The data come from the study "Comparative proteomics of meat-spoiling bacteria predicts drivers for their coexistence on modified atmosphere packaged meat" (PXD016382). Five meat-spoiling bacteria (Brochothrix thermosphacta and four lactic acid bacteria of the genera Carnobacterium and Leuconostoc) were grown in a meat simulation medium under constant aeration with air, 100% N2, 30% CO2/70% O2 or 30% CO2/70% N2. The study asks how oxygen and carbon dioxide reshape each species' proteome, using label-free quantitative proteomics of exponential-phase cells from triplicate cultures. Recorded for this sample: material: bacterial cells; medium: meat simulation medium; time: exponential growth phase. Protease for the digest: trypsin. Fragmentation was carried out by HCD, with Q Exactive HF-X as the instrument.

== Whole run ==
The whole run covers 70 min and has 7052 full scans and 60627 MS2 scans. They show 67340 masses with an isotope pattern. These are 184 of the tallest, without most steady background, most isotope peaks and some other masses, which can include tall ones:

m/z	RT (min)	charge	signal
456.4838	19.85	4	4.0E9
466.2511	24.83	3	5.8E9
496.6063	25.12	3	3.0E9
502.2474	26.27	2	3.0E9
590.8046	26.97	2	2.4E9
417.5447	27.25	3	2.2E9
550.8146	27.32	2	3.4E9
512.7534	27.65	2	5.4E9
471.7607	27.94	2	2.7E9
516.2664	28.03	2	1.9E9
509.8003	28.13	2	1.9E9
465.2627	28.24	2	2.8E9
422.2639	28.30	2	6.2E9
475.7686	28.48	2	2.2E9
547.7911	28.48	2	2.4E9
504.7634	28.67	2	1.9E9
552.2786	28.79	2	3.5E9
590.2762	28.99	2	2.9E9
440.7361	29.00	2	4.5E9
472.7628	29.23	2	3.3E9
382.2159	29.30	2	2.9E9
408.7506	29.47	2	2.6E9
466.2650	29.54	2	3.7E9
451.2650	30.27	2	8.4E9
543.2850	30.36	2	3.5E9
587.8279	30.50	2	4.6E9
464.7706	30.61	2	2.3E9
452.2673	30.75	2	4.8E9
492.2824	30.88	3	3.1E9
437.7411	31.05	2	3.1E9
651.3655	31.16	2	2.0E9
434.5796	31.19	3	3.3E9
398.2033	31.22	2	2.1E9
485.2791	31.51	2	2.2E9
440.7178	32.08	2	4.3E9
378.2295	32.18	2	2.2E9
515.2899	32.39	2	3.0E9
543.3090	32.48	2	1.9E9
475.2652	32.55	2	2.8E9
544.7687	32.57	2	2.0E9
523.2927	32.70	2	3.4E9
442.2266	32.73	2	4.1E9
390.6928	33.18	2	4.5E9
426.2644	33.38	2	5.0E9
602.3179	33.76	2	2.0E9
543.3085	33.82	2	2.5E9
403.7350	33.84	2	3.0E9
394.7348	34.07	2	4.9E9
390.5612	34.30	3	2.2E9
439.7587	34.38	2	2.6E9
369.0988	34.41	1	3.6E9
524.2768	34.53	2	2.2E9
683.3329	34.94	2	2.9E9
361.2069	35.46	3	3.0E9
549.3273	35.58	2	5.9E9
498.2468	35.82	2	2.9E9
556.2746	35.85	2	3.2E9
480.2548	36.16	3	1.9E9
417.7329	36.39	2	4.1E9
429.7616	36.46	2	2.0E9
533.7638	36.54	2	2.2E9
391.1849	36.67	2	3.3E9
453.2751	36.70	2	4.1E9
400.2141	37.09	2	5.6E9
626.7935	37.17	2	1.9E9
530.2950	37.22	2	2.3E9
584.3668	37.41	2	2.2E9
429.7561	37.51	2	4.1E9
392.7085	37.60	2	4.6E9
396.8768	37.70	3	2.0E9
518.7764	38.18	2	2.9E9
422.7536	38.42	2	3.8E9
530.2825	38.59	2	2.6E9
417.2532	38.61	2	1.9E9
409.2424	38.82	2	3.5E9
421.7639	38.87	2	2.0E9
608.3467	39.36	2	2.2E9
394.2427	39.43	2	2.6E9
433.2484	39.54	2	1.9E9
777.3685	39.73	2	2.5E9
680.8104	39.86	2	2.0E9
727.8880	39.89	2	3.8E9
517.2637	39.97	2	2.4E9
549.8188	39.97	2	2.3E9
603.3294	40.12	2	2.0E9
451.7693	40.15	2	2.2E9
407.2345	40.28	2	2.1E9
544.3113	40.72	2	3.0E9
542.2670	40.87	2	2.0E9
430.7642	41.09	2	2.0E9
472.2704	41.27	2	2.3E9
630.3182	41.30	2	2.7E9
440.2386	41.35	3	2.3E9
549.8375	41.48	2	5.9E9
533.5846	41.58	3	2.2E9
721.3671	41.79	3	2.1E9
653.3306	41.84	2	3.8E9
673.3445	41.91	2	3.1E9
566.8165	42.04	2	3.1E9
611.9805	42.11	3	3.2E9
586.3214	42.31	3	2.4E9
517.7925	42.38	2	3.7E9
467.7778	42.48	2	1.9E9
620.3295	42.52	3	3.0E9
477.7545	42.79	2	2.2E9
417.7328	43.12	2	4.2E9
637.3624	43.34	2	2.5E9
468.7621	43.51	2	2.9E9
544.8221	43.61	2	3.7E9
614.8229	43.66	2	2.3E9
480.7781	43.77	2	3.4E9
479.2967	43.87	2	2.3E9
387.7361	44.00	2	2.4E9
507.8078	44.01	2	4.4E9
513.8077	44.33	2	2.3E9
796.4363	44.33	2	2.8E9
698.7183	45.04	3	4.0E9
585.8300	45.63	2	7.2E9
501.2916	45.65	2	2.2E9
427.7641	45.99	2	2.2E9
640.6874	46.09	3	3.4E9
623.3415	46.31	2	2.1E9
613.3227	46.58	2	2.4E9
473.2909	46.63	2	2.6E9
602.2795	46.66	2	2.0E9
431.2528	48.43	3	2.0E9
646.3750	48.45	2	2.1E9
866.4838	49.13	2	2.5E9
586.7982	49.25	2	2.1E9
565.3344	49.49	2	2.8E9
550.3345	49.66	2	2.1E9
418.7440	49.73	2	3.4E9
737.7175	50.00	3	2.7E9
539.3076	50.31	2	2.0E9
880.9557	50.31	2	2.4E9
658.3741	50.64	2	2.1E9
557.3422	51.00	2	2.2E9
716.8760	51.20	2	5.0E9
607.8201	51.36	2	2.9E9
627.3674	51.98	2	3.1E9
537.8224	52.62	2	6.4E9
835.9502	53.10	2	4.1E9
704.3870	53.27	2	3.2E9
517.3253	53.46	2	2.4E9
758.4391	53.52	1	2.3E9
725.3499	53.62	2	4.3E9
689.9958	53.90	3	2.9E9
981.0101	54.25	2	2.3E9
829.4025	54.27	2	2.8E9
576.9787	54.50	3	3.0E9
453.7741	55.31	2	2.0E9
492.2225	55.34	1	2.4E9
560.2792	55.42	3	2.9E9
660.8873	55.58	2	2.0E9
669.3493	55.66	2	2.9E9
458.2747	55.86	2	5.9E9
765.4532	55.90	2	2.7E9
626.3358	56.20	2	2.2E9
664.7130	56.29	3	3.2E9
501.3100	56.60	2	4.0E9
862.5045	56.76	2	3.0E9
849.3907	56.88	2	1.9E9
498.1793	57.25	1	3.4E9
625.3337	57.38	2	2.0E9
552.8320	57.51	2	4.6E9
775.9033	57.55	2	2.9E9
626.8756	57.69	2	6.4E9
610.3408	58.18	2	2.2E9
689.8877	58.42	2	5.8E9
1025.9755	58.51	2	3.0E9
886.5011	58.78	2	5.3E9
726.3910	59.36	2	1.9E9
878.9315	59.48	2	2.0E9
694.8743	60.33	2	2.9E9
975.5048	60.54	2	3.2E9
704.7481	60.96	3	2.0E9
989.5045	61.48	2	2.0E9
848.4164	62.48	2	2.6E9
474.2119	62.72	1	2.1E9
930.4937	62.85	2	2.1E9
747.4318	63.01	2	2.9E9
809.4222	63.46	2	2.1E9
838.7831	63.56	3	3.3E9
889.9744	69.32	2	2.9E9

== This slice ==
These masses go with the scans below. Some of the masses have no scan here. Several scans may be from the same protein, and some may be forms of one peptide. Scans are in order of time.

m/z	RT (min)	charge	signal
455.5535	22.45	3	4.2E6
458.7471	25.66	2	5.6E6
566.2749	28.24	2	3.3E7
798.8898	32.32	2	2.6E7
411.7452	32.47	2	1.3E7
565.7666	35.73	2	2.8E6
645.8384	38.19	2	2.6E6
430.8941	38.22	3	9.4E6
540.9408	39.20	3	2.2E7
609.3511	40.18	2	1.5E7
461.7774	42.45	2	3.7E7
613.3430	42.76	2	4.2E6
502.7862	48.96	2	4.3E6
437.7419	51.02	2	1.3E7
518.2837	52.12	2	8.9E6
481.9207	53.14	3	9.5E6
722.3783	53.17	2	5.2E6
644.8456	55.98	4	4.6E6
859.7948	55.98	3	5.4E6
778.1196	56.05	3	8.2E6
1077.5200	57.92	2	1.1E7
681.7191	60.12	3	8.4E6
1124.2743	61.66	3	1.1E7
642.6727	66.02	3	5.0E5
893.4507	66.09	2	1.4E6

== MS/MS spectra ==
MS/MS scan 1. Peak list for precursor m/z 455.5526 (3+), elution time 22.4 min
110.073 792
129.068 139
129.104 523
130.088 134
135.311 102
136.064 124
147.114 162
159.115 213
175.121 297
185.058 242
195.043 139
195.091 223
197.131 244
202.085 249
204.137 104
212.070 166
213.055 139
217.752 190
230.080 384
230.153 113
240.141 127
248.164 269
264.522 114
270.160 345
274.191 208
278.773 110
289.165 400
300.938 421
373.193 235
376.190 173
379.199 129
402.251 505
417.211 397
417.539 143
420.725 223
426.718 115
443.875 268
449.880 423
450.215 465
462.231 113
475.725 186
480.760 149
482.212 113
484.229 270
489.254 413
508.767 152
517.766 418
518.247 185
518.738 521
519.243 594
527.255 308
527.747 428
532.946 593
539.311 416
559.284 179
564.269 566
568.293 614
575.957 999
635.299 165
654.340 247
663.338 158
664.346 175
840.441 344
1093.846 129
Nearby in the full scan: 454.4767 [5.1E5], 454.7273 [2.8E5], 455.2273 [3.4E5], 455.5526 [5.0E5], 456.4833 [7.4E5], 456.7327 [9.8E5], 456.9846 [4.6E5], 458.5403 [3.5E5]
Putative IDs:
1. DNTGHSVDHINR, probability 99%
Peak identities: 110.073 (imm(H)); 175.121 (y1); 202.085 (a2); 212.070 (b2-H2O); 213.055 (b2-NH3); 230.080 (b2); 270.160 (y4^2); 289.165 (y2); 379.199 (y10^3); 402.251 (y3); 417.211 (y11^3); 420.725 (y7^2); 449.880 (parent-NH3^3); 450.215 (parent-NH3^3 13C); 489.254 (y8^2); 517.766 (y9^2); 539.311 (y4); 559.284 (y10-H2O^2); 568.293 (y10^2); 654.340 (y5); 840.441 (y7)

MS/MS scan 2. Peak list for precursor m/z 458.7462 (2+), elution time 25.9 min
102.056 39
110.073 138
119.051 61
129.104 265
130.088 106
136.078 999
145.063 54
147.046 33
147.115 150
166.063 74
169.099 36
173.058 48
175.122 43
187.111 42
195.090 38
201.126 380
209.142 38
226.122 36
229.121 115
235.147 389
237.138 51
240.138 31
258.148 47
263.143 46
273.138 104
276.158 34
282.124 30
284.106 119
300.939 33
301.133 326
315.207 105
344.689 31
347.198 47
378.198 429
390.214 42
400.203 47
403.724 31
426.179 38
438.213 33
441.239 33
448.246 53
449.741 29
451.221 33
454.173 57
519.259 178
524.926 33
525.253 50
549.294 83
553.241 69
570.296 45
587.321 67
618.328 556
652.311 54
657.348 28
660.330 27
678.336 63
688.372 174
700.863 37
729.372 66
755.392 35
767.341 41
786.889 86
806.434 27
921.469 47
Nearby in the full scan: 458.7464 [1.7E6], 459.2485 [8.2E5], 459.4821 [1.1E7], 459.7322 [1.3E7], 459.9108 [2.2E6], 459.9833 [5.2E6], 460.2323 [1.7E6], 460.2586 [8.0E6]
Putative IDs:
1. DLTQGSPAK, probability 95%
Peak identities: 129.104 (y1-H2O); 130.088 (y1-NH3); 147.115 (y1); 201.126 (a2); 229.121 (b2); 315.207 (y3); 344.689 (y7^2); 449.741 (parent-H2O^2); 570.296 (y6-NH3); 587.321 (y6); 688.372 (y7)
Probably mixed in: YVDGSGHVVDKETTAEK/4 at m/z 459.48, with 263.143 (b2); 276.158 (y2); 347.198 (y3); 448.246 (y4); 549.294 (y5); 678.336 (y6); 806.434 (y7); 921.469 (y8)

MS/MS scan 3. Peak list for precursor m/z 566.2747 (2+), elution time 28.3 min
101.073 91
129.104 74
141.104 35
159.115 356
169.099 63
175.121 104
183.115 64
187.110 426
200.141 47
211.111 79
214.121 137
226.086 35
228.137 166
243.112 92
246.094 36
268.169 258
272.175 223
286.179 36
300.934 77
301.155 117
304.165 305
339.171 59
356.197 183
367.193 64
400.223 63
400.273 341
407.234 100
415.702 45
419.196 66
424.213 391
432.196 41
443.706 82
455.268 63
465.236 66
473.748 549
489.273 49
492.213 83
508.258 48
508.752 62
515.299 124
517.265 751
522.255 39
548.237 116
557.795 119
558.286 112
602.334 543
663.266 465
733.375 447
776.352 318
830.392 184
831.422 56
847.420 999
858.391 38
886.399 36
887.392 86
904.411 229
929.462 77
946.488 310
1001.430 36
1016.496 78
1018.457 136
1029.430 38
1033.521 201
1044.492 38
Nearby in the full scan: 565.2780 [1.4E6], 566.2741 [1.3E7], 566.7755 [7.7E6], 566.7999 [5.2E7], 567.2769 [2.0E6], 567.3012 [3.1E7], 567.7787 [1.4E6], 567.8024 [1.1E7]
Putative IDs:
1. INQIDEDER, probability 99%
Peak identities: 101.073 (imm(Q)); 175.121 (y1); 200.141 (a2); 211.111 (b2-NH3); 228.137 (b2); 304.165 (y2); 339.171 (b3-NH3); 356.197 (b3); 419.196 (y3); 443.706 (y7-H2O^2); 548.237 (y4); 663.266 (y5); 776.352 (y6); 886.399 (y7-H2O); 887.392 (y7-NH3); 904.411 (y7); 1001.430 (y8-NH3); 1018.457 (y8)
Probably mixed in: VSVNMSDKPR/2 at m/z 566.80, with 187.110 (b2); 272.175 (y2); 286.179 (b3); 400.223 (b4); 400.273 (y3); 515.299 (y4); 602.334 (y5); 733.375 (y6); 847.420 (y7); 946.488 (y8); 1033.521 (y9)

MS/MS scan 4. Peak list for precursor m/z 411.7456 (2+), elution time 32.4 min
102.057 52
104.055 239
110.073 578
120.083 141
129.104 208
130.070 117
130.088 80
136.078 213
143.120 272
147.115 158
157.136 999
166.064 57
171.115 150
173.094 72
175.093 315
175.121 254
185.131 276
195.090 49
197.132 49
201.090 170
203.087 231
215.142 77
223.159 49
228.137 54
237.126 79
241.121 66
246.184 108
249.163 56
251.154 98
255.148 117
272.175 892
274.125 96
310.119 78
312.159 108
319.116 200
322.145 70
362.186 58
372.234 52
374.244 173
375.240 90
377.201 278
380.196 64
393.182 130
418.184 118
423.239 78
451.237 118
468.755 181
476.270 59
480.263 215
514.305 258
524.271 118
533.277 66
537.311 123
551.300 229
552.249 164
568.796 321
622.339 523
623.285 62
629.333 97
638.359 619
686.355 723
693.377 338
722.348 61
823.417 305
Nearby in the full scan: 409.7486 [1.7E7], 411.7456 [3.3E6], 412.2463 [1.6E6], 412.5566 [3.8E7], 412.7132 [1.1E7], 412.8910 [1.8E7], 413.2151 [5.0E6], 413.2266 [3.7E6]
Putative IDs:
1. AITYGAVK, probability 99%
Peak identities: 129.104 (y1-H2O); 130.088 (y1-NH3); 136.078 (imm(Y)); 147.115 (y1); 157.136 (a2); 185.131 (b2); 228.137 (internal GAV); 246.184 (y2); 322.145 (internal TYG); 374.244 (y4); 393.182 (internal TYGA); 537.311 (y5); 638.359 (y6)
Probably mixed in: MAAAGFTR/2 at m/z 412.71, with 175.121 (y1); 203.087 (b2); 274.125 (b3); 423.239 (y3); 480.263 (y4); 551.300 (y5); 622.339 (y6); 693.377 (y7)

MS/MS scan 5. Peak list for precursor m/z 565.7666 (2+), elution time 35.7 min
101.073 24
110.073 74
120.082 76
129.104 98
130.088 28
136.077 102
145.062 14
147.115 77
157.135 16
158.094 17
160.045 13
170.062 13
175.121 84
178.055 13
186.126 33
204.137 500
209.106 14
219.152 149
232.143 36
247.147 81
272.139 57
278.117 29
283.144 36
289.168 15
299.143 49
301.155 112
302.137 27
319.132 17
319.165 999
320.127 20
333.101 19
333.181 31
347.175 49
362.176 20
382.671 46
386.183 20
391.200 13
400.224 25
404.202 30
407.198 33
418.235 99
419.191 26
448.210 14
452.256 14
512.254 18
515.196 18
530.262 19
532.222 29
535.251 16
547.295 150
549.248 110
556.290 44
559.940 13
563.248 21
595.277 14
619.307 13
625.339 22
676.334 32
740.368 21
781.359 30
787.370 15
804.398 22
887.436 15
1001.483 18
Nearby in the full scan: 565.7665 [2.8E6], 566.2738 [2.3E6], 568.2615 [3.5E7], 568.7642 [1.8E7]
Putative IDs:
1. YYQLTDN(deam)GR, probability 85%
Peak identities: 101.073 (imm(Q)); 136.077 (imm(Y)); 158.094 (y1-NH3); 175.121 (y1); 232.143 (y2); 299.143 (a2); 347.175 (y3); 563.248 (y5); 676.334 (y6); 787.370 (y7-NH3); 804.398 (y7)

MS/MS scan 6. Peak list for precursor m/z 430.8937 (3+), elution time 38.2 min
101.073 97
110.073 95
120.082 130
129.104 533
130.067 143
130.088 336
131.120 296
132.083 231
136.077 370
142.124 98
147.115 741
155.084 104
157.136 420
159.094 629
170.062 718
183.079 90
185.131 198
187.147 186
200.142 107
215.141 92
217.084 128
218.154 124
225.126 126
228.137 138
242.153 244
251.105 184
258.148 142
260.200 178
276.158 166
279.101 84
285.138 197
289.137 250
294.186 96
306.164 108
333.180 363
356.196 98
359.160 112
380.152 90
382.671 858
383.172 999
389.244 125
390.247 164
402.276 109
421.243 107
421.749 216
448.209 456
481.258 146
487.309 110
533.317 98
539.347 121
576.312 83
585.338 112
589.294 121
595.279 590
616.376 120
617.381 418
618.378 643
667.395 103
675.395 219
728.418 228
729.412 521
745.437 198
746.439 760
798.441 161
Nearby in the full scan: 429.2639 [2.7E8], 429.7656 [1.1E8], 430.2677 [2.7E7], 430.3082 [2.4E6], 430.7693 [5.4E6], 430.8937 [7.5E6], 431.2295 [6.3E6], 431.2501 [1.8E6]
Putative IDs:
1. ITDYMQHALAK, probability 99%
Peak identities: 101.073 (imm(Q)); 110.073 (imm(H)); 129.104 (y1-H2O); 130.088 (y1-NH3); 136.077 (imm(Y)); 147.115 (y1); 187.147 (a2); 200.142 (y2-H2O); 215.141 (b2); 218.154 (y2); 402.276 (y4); 481.258 (y8^2); 589.294 (y10^2); 667.395 (y6); 798.441 (y7)

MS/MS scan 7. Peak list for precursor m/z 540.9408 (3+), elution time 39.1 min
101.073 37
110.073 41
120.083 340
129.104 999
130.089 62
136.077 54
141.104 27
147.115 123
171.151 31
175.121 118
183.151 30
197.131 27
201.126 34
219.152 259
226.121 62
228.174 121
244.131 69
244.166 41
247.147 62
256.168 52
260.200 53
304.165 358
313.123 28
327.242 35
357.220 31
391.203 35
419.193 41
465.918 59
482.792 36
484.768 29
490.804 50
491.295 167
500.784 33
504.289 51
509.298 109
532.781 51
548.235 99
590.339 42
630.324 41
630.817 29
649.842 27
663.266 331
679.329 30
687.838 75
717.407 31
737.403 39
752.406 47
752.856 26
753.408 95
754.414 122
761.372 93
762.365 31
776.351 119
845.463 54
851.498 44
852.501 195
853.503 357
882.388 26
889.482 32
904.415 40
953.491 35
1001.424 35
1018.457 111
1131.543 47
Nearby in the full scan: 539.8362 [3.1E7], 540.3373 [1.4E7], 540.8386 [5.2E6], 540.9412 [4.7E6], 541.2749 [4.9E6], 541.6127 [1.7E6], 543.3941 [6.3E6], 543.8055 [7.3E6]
Relative to scan 3, the neutral mass is about 489.27 Da heavier. The peaks in common include scan 3's y1, y2, y3, y4, y5, y6, y7 and y8. Shifted by that mass: scan 3's b2 to 717.407 (b6 here), b3 to 845.463 (b7 here).
Putative IDs:
1. VFDKINQIDEDER, probability 99%
Peak identities: 101.073 (imm(Q)); 120.083 (imm(F)); 175.121 (y1); 219.152 (a2); 247.147 (b2); 304.165 (y2); 357.220 (internal DKI); 391.203 (internal FDK); 419.193 (y3); 504.289 (internal FDKI); 548.235 (y4); 630.324 (y10^2); 663.266 (y5); 679.329 (y11-NH3^2); 687.838 (y11^2); 717.407 (b6); 752.856 (y12-NH3^2); 761.372 (y12^2); 776.351 (y6); 845.463 (b7); 904.415 (y7); 1001.424 (y8-NH3); 1018.457 (y8); 1131.543 (y9)

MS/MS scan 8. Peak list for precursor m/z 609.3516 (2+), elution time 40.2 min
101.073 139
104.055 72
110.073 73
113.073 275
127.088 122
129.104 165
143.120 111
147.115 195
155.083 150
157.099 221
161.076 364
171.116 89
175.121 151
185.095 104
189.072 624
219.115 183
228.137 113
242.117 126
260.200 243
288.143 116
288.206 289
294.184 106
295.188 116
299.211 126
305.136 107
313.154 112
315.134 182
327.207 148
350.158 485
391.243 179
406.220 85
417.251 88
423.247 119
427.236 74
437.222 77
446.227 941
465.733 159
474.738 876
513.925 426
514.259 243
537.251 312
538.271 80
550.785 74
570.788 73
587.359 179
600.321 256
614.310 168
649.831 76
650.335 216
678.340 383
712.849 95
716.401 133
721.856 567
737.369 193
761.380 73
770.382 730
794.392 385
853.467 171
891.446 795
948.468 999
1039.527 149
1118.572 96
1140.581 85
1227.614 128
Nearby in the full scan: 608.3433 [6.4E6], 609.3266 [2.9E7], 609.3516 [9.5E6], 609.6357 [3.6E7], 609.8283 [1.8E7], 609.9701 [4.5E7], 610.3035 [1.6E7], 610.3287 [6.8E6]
Putative IDs: unassigned

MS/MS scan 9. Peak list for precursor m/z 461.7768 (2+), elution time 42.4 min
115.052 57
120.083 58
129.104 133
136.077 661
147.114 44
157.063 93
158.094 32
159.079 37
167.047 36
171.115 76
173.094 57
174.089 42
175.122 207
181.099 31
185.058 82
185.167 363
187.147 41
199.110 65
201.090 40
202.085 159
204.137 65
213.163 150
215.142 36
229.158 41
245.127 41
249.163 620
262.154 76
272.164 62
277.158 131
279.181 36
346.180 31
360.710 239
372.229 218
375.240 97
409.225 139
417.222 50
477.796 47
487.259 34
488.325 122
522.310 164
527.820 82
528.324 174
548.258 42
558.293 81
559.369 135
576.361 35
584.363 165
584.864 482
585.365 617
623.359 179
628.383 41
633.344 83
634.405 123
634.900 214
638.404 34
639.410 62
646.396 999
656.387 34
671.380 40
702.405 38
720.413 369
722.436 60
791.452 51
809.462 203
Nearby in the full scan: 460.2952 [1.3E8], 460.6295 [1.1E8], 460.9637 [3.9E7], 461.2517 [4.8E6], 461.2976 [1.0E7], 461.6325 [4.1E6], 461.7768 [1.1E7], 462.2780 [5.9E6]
Putative IDs:
1. LYSALISR, probability 99%
Peak identities: 136.077 (imm(Y)); 158.094 (y1-NH3); 175.122 (y1); 245.127 (y2-NH3); 249.163 (a2); 262.154 (y2); 272.164 (internal SAL); 277.158 (b2); 346.180 (b3-H2O); 375.240 (y3); 417.222 (b4-H2O); 488.325 (y4); 628.383 (y6-H2O); 646.396 (y6); 791.452 (y7-H2O); 809.462 (y7)

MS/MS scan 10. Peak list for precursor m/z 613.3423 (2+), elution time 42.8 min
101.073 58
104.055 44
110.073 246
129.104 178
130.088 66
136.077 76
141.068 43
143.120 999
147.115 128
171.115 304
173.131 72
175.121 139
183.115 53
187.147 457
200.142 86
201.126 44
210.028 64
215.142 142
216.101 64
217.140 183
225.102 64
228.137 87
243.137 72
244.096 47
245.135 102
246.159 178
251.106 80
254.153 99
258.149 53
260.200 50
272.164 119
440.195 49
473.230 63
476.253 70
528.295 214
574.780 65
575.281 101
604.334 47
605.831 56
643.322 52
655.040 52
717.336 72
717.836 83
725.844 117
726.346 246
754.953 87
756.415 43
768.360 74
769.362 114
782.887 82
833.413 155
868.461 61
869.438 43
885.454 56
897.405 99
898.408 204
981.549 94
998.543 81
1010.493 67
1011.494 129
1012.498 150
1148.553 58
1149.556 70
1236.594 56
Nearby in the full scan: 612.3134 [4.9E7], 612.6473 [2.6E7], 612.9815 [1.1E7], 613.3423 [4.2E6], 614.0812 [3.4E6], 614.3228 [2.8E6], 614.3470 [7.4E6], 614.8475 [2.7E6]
Putative IDs:
1. MLLEVNHLEK, probability 90%
Peak identities: 104.055 (imm(M)); 110.073 (imm(H)); 130.088 (y1-NH3); 147.115 (y1); 217.140 (a2); 245.135 (b2); 258.149 (y2-H2O); 604.334 (parent-H2O^2); 868.461 (y7); 981.549 (y8)

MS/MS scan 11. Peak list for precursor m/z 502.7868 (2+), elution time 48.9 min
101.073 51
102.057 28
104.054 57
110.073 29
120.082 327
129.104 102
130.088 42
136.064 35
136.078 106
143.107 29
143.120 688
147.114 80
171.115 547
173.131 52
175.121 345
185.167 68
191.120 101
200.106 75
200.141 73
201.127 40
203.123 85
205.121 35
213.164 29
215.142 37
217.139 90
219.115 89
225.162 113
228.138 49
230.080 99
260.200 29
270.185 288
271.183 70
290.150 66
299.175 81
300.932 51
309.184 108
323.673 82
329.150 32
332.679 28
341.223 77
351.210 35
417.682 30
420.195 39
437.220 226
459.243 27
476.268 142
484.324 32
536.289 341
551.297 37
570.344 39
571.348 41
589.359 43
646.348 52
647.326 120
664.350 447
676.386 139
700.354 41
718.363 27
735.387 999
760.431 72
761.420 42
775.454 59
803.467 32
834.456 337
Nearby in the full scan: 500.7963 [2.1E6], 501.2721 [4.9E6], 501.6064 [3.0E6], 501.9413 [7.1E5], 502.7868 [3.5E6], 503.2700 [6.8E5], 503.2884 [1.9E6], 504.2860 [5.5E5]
Putative IDs:
1. GLVAQVFDR, probability 99%
Peak identities: 101.073 (imm(Q)); 120.082 (imm(F)); 143.120 (a2); 171.115 (b2); 175.121 (y1); 185.167 (internal LV-CO); 200.106 (internal AQ); 200.141 (internal QV-CO); 213.164 (internal LV); 228.138 (internal QV); 270.185 (b3); 290.150 (y2); 299.175 (internal VAQ); 323.673 (y5-H2O^2); 332.679 (y5^2); 341.223 (b4); 420.195 (y3-NH3); 437.220 (y3); 536.289 (y4); 647.326 (y5-NH3); 664.350 (y5); 718.363 (y6-NH3); 735.387 (y6); 834.456 (y7)

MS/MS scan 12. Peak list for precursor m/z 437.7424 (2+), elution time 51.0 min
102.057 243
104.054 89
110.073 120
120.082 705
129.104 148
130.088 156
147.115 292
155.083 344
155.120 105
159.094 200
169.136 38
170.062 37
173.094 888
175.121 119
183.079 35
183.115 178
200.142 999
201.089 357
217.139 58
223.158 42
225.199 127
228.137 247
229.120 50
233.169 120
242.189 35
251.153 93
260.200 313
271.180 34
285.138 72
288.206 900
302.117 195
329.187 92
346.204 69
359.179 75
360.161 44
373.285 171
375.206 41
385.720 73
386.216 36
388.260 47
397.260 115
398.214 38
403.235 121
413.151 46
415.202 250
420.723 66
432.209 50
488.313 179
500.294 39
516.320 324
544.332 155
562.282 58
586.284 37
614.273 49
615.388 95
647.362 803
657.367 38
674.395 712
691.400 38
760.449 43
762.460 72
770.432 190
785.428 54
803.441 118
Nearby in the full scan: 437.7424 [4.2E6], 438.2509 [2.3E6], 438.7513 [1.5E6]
Putative IDs:
1. AEWDLLK, probability 99%
Peak identities: 102.057 (imm(E)); 129.104 (y1-H2O); 130.088 (y1-NH3); 147.115 (y1); 159.094 (imm(W)); 173.094 (a2); 183.079 (b2-H2O); 201.089 (b2); 242.189 (y2-H2O); 260.200 (y2); 329.187 (y5-NH3^2); 359.179 (a3); 373.285 (y3); 415.202 (internal WDL); 488.313 (y4); 657.367 (y5-NH3); 674.395 (y5); 785.428 (y6-H2O); 803.441 (y6)

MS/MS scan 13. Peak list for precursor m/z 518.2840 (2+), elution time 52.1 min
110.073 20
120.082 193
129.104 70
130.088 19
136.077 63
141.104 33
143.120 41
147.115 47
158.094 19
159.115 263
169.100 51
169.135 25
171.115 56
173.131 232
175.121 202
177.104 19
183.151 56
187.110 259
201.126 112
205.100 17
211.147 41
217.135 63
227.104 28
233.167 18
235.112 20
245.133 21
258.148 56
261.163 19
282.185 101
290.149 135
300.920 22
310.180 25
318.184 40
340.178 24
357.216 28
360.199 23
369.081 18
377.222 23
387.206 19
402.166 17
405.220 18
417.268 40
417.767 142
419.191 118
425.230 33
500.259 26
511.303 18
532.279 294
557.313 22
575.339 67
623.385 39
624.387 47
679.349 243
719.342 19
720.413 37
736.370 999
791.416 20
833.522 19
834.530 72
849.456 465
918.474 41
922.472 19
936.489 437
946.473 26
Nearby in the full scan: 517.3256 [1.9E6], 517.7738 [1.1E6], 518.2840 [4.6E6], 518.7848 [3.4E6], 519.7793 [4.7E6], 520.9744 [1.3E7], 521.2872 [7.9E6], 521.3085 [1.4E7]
Putative IDs:
1. VSLGFLEDR, probability 99%
Peak identities: 120.082 (imm(F)); 143.120 (internal LG-CO); 158.094 (y1-NH3); 159.115 (a2); 169.100 (b2-H2O); 171.115 (internal LG); 173.131 (internal SL-CO); 175.121 (y1); 177.104 (internal GF-CO); 187.110 (b2); 201.126 (internal SL); 205.100 (internal GF); 233.167 (internal FL-CO); 258.148 (internal SLG); 261.163 (internal FL); 282.185 (b3-H2O); 290.149 (y2); 318.184 (internal LGF); 340.178 (y5^2); 357.216 (b4); 402.166 (y3-NH3); 405.220 (internal SLGF); 419.191 (y3); 425.230 (y7^2); 532.279 (y4); 679.349 (y5); 719.342 (y6-NH3); 736.370 (y6); 849.456 (y7); 918.474 (y8-H2O); 936.489 (y8)

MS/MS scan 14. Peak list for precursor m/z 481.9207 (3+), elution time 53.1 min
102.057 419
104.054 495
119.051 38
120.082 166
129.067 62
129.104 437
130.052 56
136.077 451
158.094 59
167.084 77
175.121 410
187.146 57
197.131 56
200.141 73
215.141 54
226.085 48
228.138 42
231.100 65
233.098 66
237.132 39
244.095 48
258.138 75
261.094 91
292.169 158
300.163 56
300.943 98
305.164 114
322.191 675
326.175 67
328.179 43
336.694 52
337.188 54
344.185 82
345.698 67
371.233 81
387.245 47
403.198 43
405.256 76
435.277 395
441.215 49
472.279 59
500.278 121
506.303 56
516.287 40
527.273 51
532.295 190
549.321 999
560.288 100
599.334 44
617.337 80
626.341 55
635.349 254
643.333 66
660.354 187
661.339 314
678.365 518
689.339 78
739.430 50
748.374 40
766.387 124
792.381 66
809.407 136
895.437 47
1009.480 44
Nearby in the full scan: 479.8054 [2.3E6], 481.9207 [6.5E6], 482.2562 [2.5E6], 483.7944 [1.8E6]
Putative IDs:
1. YKLTEMENLFR, probability 95%
Peak identities: 102.057 (imm(E)); 104.054 (imm(M)); 120.082 (imm(F)); 136.077 (imm(Y)); 158.094 (y1-NH3); 175.121 (y1); 187.146 (internal LT-CO); 197.131 (internal LT-H2O); 200.141 (internal NL-CO); 215.141 (internal LT); 226.085 (internal EN-H2O); 228.138 (internal NL); 231.100 (internal TE); 233.098 (internal EM-CO); 244.095 (internal EN); 261.094 (internal EM); 292.169 (b2); 305.164 (y2-NH3); 322.191 (y2); 326.175 (internal LTE-H2O); 344.185 (internal LTE); 387.245 (b3-H2O); 405.256 (b3); 435.277 (y3); 472.279 (internal KLTE); 506.303 (b4); 532.295 (y4-NH3); 549.321 (y4); 617.337 (b5-H2O); 635.349 (b5); 660.354 (y5-H2O); 661.339 (y5-NH3); 678.365 (y5); 748.374 (b6-H2O); 766.387 (b6); 792.381 (y6-NH3); 809.407 (y6); 895.437 (b7); 1009.480 (b8)

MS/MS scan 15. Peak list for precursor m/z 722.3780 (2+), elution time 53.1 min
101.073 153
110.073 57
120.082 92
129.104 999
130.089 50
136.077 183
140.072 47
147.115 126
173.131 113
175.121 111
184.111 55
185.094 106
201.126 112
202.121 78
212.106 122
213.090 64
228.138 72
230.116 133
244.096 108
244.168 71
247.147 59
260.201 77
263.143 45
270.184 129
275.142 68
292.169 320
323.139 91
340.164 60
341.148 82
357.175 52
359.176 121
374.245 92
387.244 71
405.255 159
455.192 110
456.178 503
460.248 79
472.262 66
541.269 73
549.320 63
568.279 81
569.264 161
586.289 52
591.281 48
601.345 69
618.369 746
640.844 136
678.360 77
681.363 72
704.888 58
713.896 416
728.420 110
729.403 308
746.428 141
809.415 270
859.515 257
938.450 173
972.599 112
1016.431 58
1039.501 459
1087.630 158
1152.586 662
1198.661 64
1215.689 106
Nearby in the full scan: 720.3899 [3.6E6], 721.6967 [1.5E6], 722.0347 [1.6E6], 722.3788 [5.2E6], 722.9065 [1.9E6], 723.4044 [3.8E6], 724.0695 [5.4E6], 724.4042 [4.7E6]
The same neutral mass as scan 14, at another charge and at about the same time. Shared peaks include that scan's b2, b3, y1, y4 and y5.
Putative IDs:
1. YKLTEMENLFR, probability 99%
Peak identities: 120.082 (imm(F)); 136.077 (imm(Y)); 175.121 (y1); 275.142 (b2-NH3); 292.169 (b2); 387.244 (b3-H2O); 405.255 (b3); 549.320 (y4); 568.279 (y9-NH3^2); 640.844 (y10^2); 678.360 (y5); 938.450 (y7); 1039.501 (y8); 1152.586 (y9)

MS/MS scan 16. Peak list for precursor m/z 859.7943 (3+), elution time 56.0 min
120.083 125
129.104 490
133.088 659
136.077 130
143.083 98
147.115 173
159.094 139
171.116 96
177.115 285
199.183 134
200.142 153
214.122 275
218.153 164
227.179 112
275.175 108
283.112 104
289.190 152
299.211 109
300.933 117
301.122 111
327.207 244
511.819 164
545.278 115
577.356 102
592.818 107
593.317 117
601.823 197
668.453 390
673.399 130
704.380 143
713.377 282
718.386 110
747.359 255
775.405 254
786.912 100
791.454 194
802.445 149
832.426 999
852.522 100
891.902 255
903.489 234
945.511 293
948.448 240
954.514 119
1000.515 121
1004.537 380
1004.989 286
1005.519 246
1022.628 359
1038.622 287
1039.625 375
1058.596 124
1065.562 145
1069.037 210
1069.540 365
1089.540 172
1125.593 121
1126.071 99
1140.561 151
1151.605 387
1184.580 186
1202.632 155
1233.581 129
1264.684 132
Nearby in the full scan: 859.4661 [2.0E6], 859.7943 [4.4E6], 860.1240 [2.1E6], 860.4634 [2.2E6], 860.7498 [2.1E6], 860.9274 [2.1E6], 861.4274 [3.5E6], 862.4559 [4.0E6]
Putative IDs:
1. AAALLHDVYDDKLFTTEAEALAAK via the M+1 peak, probability 99%
Peak identities: 120.083 (imm(F)); 129.104 (y1-H2O); 136.077 (imm(Y)); 143.083 (b2); 147.115 (y1); 200.142 (y2-H2O); 214.122 (b3); 218.153 (y2); 289.190 (y3); 299.211 (a4); 327.207 (b4); 577.356 (b6); 673.399 (y7); 704.380 (b13-H2O^2); 713.377 (b13^2); 786.912 (b14^2); 791.454 (b8); 802.445 (y8); 903.489 (y9); 954.514 (b9); 1000.515 (y18^2); 1004.537 (y10); 1069.037 (y19^2); 1069.540 (b10); 1125.593 (y20^2); 1151.605 (y11); 1184.580 (b11); 1264.684 (y12)

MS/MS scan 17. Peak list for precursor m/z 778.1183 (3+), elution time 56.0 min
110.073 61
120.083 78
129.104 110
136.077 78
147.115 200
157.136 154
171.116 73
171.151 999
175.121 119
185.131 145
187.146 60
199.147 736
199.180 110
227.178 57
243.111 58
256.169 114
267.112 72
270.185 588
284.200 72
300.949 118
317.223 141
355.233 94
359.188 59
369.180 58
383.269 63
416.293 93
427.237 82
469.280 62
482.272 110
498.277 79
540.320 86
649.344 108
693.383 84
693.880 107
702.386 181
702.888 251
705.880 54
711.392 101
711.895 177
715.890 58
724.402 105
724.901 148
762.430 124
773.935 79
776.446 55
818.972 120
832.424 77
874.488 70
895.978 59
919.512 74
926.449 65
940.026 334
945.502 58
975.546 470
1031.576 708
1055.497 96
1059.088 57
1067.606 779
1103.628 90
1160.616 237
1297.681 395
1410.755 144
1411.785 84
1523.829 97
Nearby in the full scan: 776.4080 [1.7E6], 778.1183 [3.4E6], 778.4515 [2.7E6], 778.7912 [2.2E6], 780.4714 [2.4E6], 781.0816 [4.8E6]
Putative IDs:
1. VVALANQILIHEPSANQFIVR, probability 99%
Peak identities: 110.073 (imm(H)); 120.083 (imm(F)); 157.136 (internal AL-CO); 171.116 (internal VA); 171.151 (a2); 175.121 (y1); 185.131 (internal AL); 199.147 (b2); 227.178 (internal IL); 243.111 (internal NQ); 256.169 (internal ALA); 267.112 (internal HE); 270.185 (b3); 284.200 (internal VAL); 383.269 (b4); 427.237 (internal LANQ); 469.280 (internal NQIL); 649.344 (y11^2); 705.880 (y12^2); 762.430 (y13^2); 776.446 (y6); 818.972 (y14^2); 874.488 (y15-NH3^2); 940.026 (y16^2); 975.546 (y17^2); 1031.576 (y9); 1059.088 (y19-NH3^2); 1067.606 (y19^2); 1160.616 (y10); 1297.681 (y11); 1410.755 (y12)

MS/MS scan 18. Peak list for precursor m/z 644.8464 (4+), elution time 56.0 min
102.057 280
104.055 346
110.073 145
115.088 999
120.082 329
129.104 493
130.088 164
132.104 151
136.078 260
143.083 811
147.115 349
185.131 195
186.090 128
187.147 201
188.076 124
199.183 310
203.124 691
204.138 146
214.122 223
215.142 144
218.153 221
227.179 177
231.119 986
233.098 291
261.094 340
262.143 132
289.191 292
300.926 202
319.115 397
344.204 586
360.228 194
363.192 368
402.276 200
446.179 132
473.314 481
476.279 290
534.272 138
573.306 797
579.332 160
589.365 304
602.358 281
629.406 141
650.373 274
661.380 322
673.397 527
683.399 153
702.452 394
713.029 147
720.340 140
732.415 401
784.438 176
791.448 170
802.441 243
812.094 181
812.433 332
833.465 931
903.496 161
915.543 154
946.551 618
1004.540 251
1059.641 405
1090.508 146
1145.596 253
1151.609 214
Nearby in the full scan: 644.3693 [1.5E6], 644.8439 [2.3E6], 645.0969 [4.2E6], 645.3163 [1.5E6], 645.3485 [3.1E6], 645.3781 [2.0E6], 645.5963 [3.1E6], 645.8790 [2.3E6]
Putative IDs:
1. AAALLHDVYDDKLFTTEAEALAAK, probability 99%
Peak identities: 102.057 (imm(E)); 110.073 (imm(H)); 115.088 (a2); 120.082 (imm(F)); 129.104 (y1-H2O); 130.088 (y1-NH3); 136.078 (imm(Y)); 143.083 (b2); 147.115 (y1); 214.122 (b3); 218.153 (y2); 289.191 (y3); 402.276 (y4); 473.314 (y5); 602.358 (y6); 673.397 (y7); 713.029 (y19^3); 784.438 (y8-H2O); 791.448 (b8); 802.441 (y8); 812.094 (y22^3); 812.433 (y22^3 13C); 903.496 (y9); 1004.540 (y10); 1151.609 (y11)
Probably mixed in: MVIITAGMIGVGK/2 at m/z 645.38, with 204.138 (y2); 231.119 (b2); 344.204 (b3); 360.228 (y4); 661.380 (y7); 732.415 (y8); 833.465 (y9); 946.551 (y10); 1059.641 (y11)

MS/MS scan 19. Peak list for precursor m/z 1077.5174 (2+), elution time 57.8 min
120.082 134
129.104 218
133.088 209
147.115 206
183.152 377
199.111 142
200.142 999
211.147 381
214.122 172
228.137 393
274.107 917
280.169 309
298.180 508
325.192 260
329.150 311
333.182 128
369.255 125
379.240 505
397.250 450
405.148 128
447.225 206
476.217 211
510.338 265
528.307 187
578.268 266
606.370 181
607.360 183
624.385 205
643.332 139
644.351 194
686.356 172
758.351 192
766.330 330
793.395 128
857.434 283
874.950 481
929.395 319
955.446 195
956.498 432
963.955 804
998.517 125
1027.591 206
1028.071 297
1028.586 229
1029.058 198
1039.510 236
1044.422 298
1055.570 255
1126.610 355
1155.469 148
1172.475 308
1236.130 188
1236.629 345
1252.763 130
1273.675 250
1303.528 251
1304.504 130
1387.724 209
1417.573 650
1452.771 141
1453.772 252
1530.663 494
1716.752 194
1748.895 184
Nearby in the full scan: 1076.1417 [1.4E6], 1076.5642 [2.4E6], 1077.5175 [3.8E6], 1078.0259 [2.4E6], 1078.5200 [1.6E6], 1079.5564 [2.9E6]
Putative IDs:
1. NIPLSVINMQDYGMMNGEK, probability 99%
Peak identities: 129.104 (y1-H2O); 147.115 (y1); 200.142 (a2); 228.137 (b2); 280.169 (internal PLS-H2O); 298.180 (internal PLS); 325.192 (b3); 333.182 (y3); 397.250 (internal PLSV); 447.225 (y4); 510.338 (internal PLSVI); 578.268 (y5); 606.370 (b6-H2O); 607.360 (b6-NH3); 624.385 (b6); 766.330 (y7); 929.395 (y8); 955.446 (y17-NH3^2); 963.955 (y17^2); 1044.422 (y9); 1155.469 (y10-NH3); 1172.475 (y10); 1303.528 (y11); 1417.573 (y12); 1530.663 (y13); 1716.752 (y15)

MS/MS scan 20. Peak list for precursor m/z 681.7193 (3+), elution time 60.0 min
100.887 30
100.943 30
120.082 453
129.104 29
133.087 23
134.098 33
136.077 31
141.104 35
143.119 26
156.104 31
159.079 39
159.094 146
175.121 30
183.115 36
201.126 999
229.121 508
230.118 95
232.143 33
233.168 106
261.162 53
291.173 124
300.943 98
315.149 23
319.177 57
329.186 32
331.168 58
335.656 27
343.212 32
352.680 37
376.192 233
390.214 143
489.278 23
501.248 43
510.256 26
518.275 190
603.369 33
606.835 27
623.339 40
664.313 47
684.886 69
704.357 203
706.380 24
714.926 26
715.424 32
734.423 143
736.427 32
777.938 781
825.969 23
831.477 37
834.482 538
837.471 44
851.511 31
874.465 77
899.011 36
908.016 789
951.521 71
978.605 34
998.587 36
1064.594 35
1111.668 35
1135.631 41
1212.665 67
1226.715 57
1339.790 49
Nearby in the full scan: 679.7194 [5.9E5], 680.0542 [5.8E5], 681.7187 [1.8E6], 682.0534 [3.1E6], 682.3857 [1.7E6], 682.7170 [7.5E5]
Putative IDs:
1. DIFLSVRPGALGLWQASGR, probability 99%
Peak identities: 120.082 (imm(F)); 159.079 (internal AS); 159.094 (imm(W)); 175.121 (y1); 201.126 (a2); 229.121 (b2); 232.143 (y2); 233.168 (internal IF-CO); 261.162 (internal IF); 315.149 (internal WQ); 319.177 (y3); 343.212 (internal SVR); 352.680 (y6^2); 376.192 (b3); 390.214 (y4); 489.278 (b4); 501.248 (y5-NH3); 518.275 (y5); 606.835 (y12^2); 684.886 (y13^2); 704.357 (y6); 734.423 (y14^2); 777.938 (y15^2); 825.969 (y16-NH3^2); 831.477 (b7); 834.482 (y16^2); 874.465 (y8); 899.011 (y17-H2O^2); 908.016 (y17^2); 1212.665 (y12); 1226.715 (b12); 1339.790 (b13)
Probably mixed in: EVALNTIIFMGR/2 at m/z 682.38, with 510.256 (y4); 623.339 (y5); 736.427 (y6); 837.471 (y7); 951.521 (y8)

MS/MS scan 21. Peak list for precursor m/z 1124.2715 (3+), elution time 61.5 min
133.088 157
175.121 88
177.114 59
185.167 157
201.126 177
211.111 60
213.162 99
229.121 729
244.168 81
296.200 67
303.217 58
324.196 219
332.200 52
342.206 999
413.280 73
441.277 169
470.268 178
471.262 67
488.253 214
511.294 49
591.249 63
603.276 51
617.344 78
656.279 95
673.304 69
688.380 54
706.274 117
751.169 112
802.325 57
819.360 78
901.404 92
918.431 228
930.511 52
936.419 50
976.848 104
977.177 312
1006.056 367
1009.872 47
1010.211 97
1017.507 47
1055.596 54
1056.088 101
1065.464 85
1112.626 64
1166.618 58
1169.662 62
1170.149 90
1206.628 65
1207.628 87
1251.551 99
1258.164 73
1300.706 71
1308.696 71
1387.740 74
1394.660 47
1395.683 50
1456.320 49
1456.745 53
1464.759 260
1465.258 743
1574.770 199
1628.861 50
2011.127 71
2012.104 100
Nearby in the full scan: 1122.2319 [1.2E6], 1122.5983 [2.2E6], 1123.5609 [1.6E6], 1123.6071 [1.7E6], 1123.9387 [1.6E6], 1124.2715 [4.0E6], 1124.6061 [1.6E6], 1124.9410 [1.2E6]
Putative IDs:
1. EVIVPTDNYDLVPATIQLSGAEIELAGQEKR via the M+2 peak, probability 90%
Peak identities: 175.121 (y1); 185.167 (internal VI-CO); 201.126 (a2); 211.111 (b2-H2O); 213.162 (internal VI); 229.121 (b2); 303.217 (y2); 324.196 (b3-H2O); 342.206 (b3); 413.280 (a4); 441.277 (b4); 511.294 (internal PATIQ); 591.249 (internal PTDNY); 617.344 (y5); 688.380 (y6); 706.274 (internal PTDNYD); 930.511 (y8); 1006.056 (y19^2); 1009.872 (y28^3); 1010.211 (y28^3 13C); 1055.596 (y20^2); 1056.088 (y20^2 13C); 1169.662 (y22^2); 1300.706 (y12); 1387.740 (y13); 1464.759 (y27^2); 1465.258 (y27^2 13C); 1628.861 (y15); 2011.127 (y19)

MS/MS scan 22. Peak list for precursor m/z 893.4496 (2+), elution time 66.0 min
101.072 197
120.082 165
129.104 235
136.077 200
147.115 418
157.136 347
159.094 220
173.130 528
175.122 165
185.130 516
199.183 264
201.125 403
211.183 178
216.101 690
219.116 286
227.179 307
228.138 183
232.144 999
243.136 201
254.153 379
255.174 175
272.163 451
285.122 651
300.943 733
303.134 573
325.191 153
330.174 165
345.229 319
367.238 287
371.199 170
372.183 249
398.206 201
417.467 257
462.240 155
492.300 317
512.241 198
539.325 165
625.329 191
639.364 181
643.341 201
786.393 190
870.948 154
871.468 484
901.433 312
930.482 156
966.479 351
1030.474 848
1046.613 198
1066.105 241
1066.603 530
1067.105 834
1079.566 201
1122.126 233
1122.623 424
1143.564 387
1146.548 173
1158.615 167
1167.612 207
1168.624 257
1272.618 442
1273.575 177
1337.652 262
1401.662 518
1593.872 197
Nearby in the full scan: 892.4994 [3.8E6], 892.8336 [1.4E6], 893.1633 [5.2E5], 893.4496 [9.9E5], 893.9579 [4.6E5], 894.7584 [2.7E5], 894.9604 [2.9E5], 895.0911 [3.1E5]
Putative IDs:
1. ALSIEEIEDM(ox)FFIGR, probability 99%
Peak identities: 120.082 (imm(F)); 157.136 (a2); 175.122 (y1); 185.130 (b2); 232.144 (y2); 254.153 (b3-H2O); 272.163 (b3); 345.229 (y3); 367.238 (b4-H2O); 372.183 (internal IEE); 492.300 (y4); 625.329 (b6-H2O); 639.364 (y5); 643.341 (b6); 786.393 (y6); 901.433 (y7); 966.479 (y8-CH4SO); 1030.474 (y8); 1079.566 (y9-CH4SO); 1143.564 (y9); 1272.618 (y10); 1337.652 (y11-CH4SO); 1401.662 (y11)

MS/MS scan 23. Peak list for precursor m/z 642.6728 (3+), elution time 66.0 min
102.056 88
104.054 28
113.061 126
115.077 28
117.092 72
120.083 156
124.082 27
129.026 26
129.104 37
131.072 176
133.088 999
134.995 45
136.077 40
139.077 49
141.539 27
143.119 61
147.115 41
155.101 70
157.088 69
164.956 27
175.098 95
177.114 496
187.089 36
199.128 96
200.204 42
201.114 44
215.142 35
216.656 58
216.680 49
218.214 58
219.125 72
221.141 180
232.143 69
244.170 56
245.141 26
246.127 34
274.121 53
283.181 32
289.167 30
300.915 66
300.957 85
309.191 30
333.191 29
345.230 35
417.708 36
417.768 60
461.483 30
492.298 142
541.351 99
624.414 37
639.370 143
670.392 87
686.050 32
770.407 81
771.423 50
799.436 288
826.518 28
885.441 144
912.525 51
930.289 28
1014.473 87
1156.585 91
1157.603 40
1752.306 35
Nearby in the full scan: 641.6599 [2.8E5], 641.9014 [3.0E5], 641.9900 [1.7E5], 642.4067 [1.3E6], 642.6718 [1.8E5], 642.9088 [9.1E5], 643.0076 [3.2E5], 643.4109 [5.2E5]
Against scan 22, the neutral mass is about 140.11 Da heavier. Recurring here: that scan's y2, y3, y4 and y5.
Putative IDs:
1. RALSIEEIEDMFFIGR, probability 99%
Peak identities: 102.056 (imm(E)); 104.054 (imm(M)); 120.083 (imm(F)); 232.143 (y2); 345.230 (y3); 492.298 (y4); 541.351 (b5); 639.370 (y5); 670.392 (b6); 770.407 (y6); 799.436 (b7); 885.441 (y7); 912.525 (b8); 1014.473 (y8); 1156.585 (b10)

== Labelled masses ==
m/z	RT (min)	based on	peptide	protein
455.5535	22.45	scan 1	DNTGHSVDHINR	HD domain-containing protein (A0AB35FXY7)
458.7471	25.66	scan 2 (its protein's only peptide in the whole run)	DLTQGSPAK	Probable multidrug resistance protein NorM (A0AB35G0Y1) (rests on one peptide)
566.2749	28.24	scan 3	INQIDEDER	Kinase (A0AB35FXA8)
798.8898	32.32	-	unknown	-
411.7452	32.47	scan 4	AITYGAVK	HD domain-containing protein (A0AB35FXY7)
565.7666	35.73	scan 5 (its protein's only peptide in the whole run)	YYQLTDN(deam)GR	PadR family transcriptional regulator (A0AB35FY03) (rests on one peptide)
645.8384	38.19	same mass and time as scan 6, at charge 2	ITDYMQHALAK	HD domain-containing protein (A0AB35FXY7)
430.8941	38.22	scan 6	ITDYMQHALAK	HD domain-containing protein (A0AB35FXY7)
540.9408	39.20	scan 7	VFDKINQIDEDER	Kinase (A0AB35FXA8)
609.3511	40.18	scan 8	unknown	-
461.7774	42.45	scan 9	LYSALISR	Kinase (A0AB35FXA8)
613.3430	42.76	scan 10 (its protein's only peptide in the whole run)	MLLEVNHLEK	ABC transporter ATP-binding protein (A0AB35FZC9) (rests on one peptide)
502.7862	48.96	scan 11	GLVAQVFDR	GNAT family N-acetyltransferase (A0AB35FX60)
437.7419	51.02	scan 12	AEWDLLK	HD domain-containing protein (A0AB35FXY7)
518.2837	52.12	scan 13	VSLGFLEDR	GNAT family N-acetyltransferase (A0AB35FX60)
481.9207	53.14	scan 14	YKLTEMENLFR	Kinase (A0AB35FXA8)
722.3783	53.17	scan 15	YKLTEMENLFR	Kinase (A0AB35FXA8)
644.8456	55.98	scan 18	AAALLHDVYDDKLFTTEAEALAAK	HD domain-containing protein (A0AB35FXY7)
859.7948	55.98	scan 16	AAALLHDVYDDKLFTTEAEALAAK via the M+1 peak	HD domain-containing protein (A0AB35FXY7)
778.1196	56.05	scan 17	VVALANQILIHEPSANQFIVR	HD domain-containing protein (A0AB35FXY7)
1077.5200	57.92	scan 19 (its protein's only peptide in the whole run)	NIPLSVINMQDYGMMNGEK	PTS sugar transporter subunit IIB (A0AB35FWM1) (rests on one peptide)
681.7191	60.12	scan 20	DIFLSVRPGALGLWQASGR	Sugar transferase (A0AB35FWR3)
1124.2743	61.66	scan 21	EVIVPTDNYDLVPATIQLSGAEIELAGQEKR via the M+2 peak	-
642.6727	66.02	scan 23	RALSIEEIEDMFFIGR	Kinase (A0AB35FXA8)
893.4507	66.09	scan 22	ALSIEEIEDM(ox)FFIGR	Kinase (A0AB35FXA8)

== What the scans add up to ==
- Scans 1, 4, 6, 12, 16, 17 and 18: 6 peptides of HD domain-containing protein (KII88_02170, A0AB35FXY7). These scans cover residues 7-74, 138-145 and 212-218 of its 218 residues.
- Scans 3, 7, 9, 14, 15, 22 and 23: 6 peptides of Kinase (KII88_00215, A0AB35FXA8). These scans cover residues 17-40 and 76-99 of its 99 residues.
- Scans 11 and 13: 2 peptides of GNAT family N-acetyltransferase (KII88_01505, A0AB35FX60). These scans cover residues 42-59 of its 228 residues.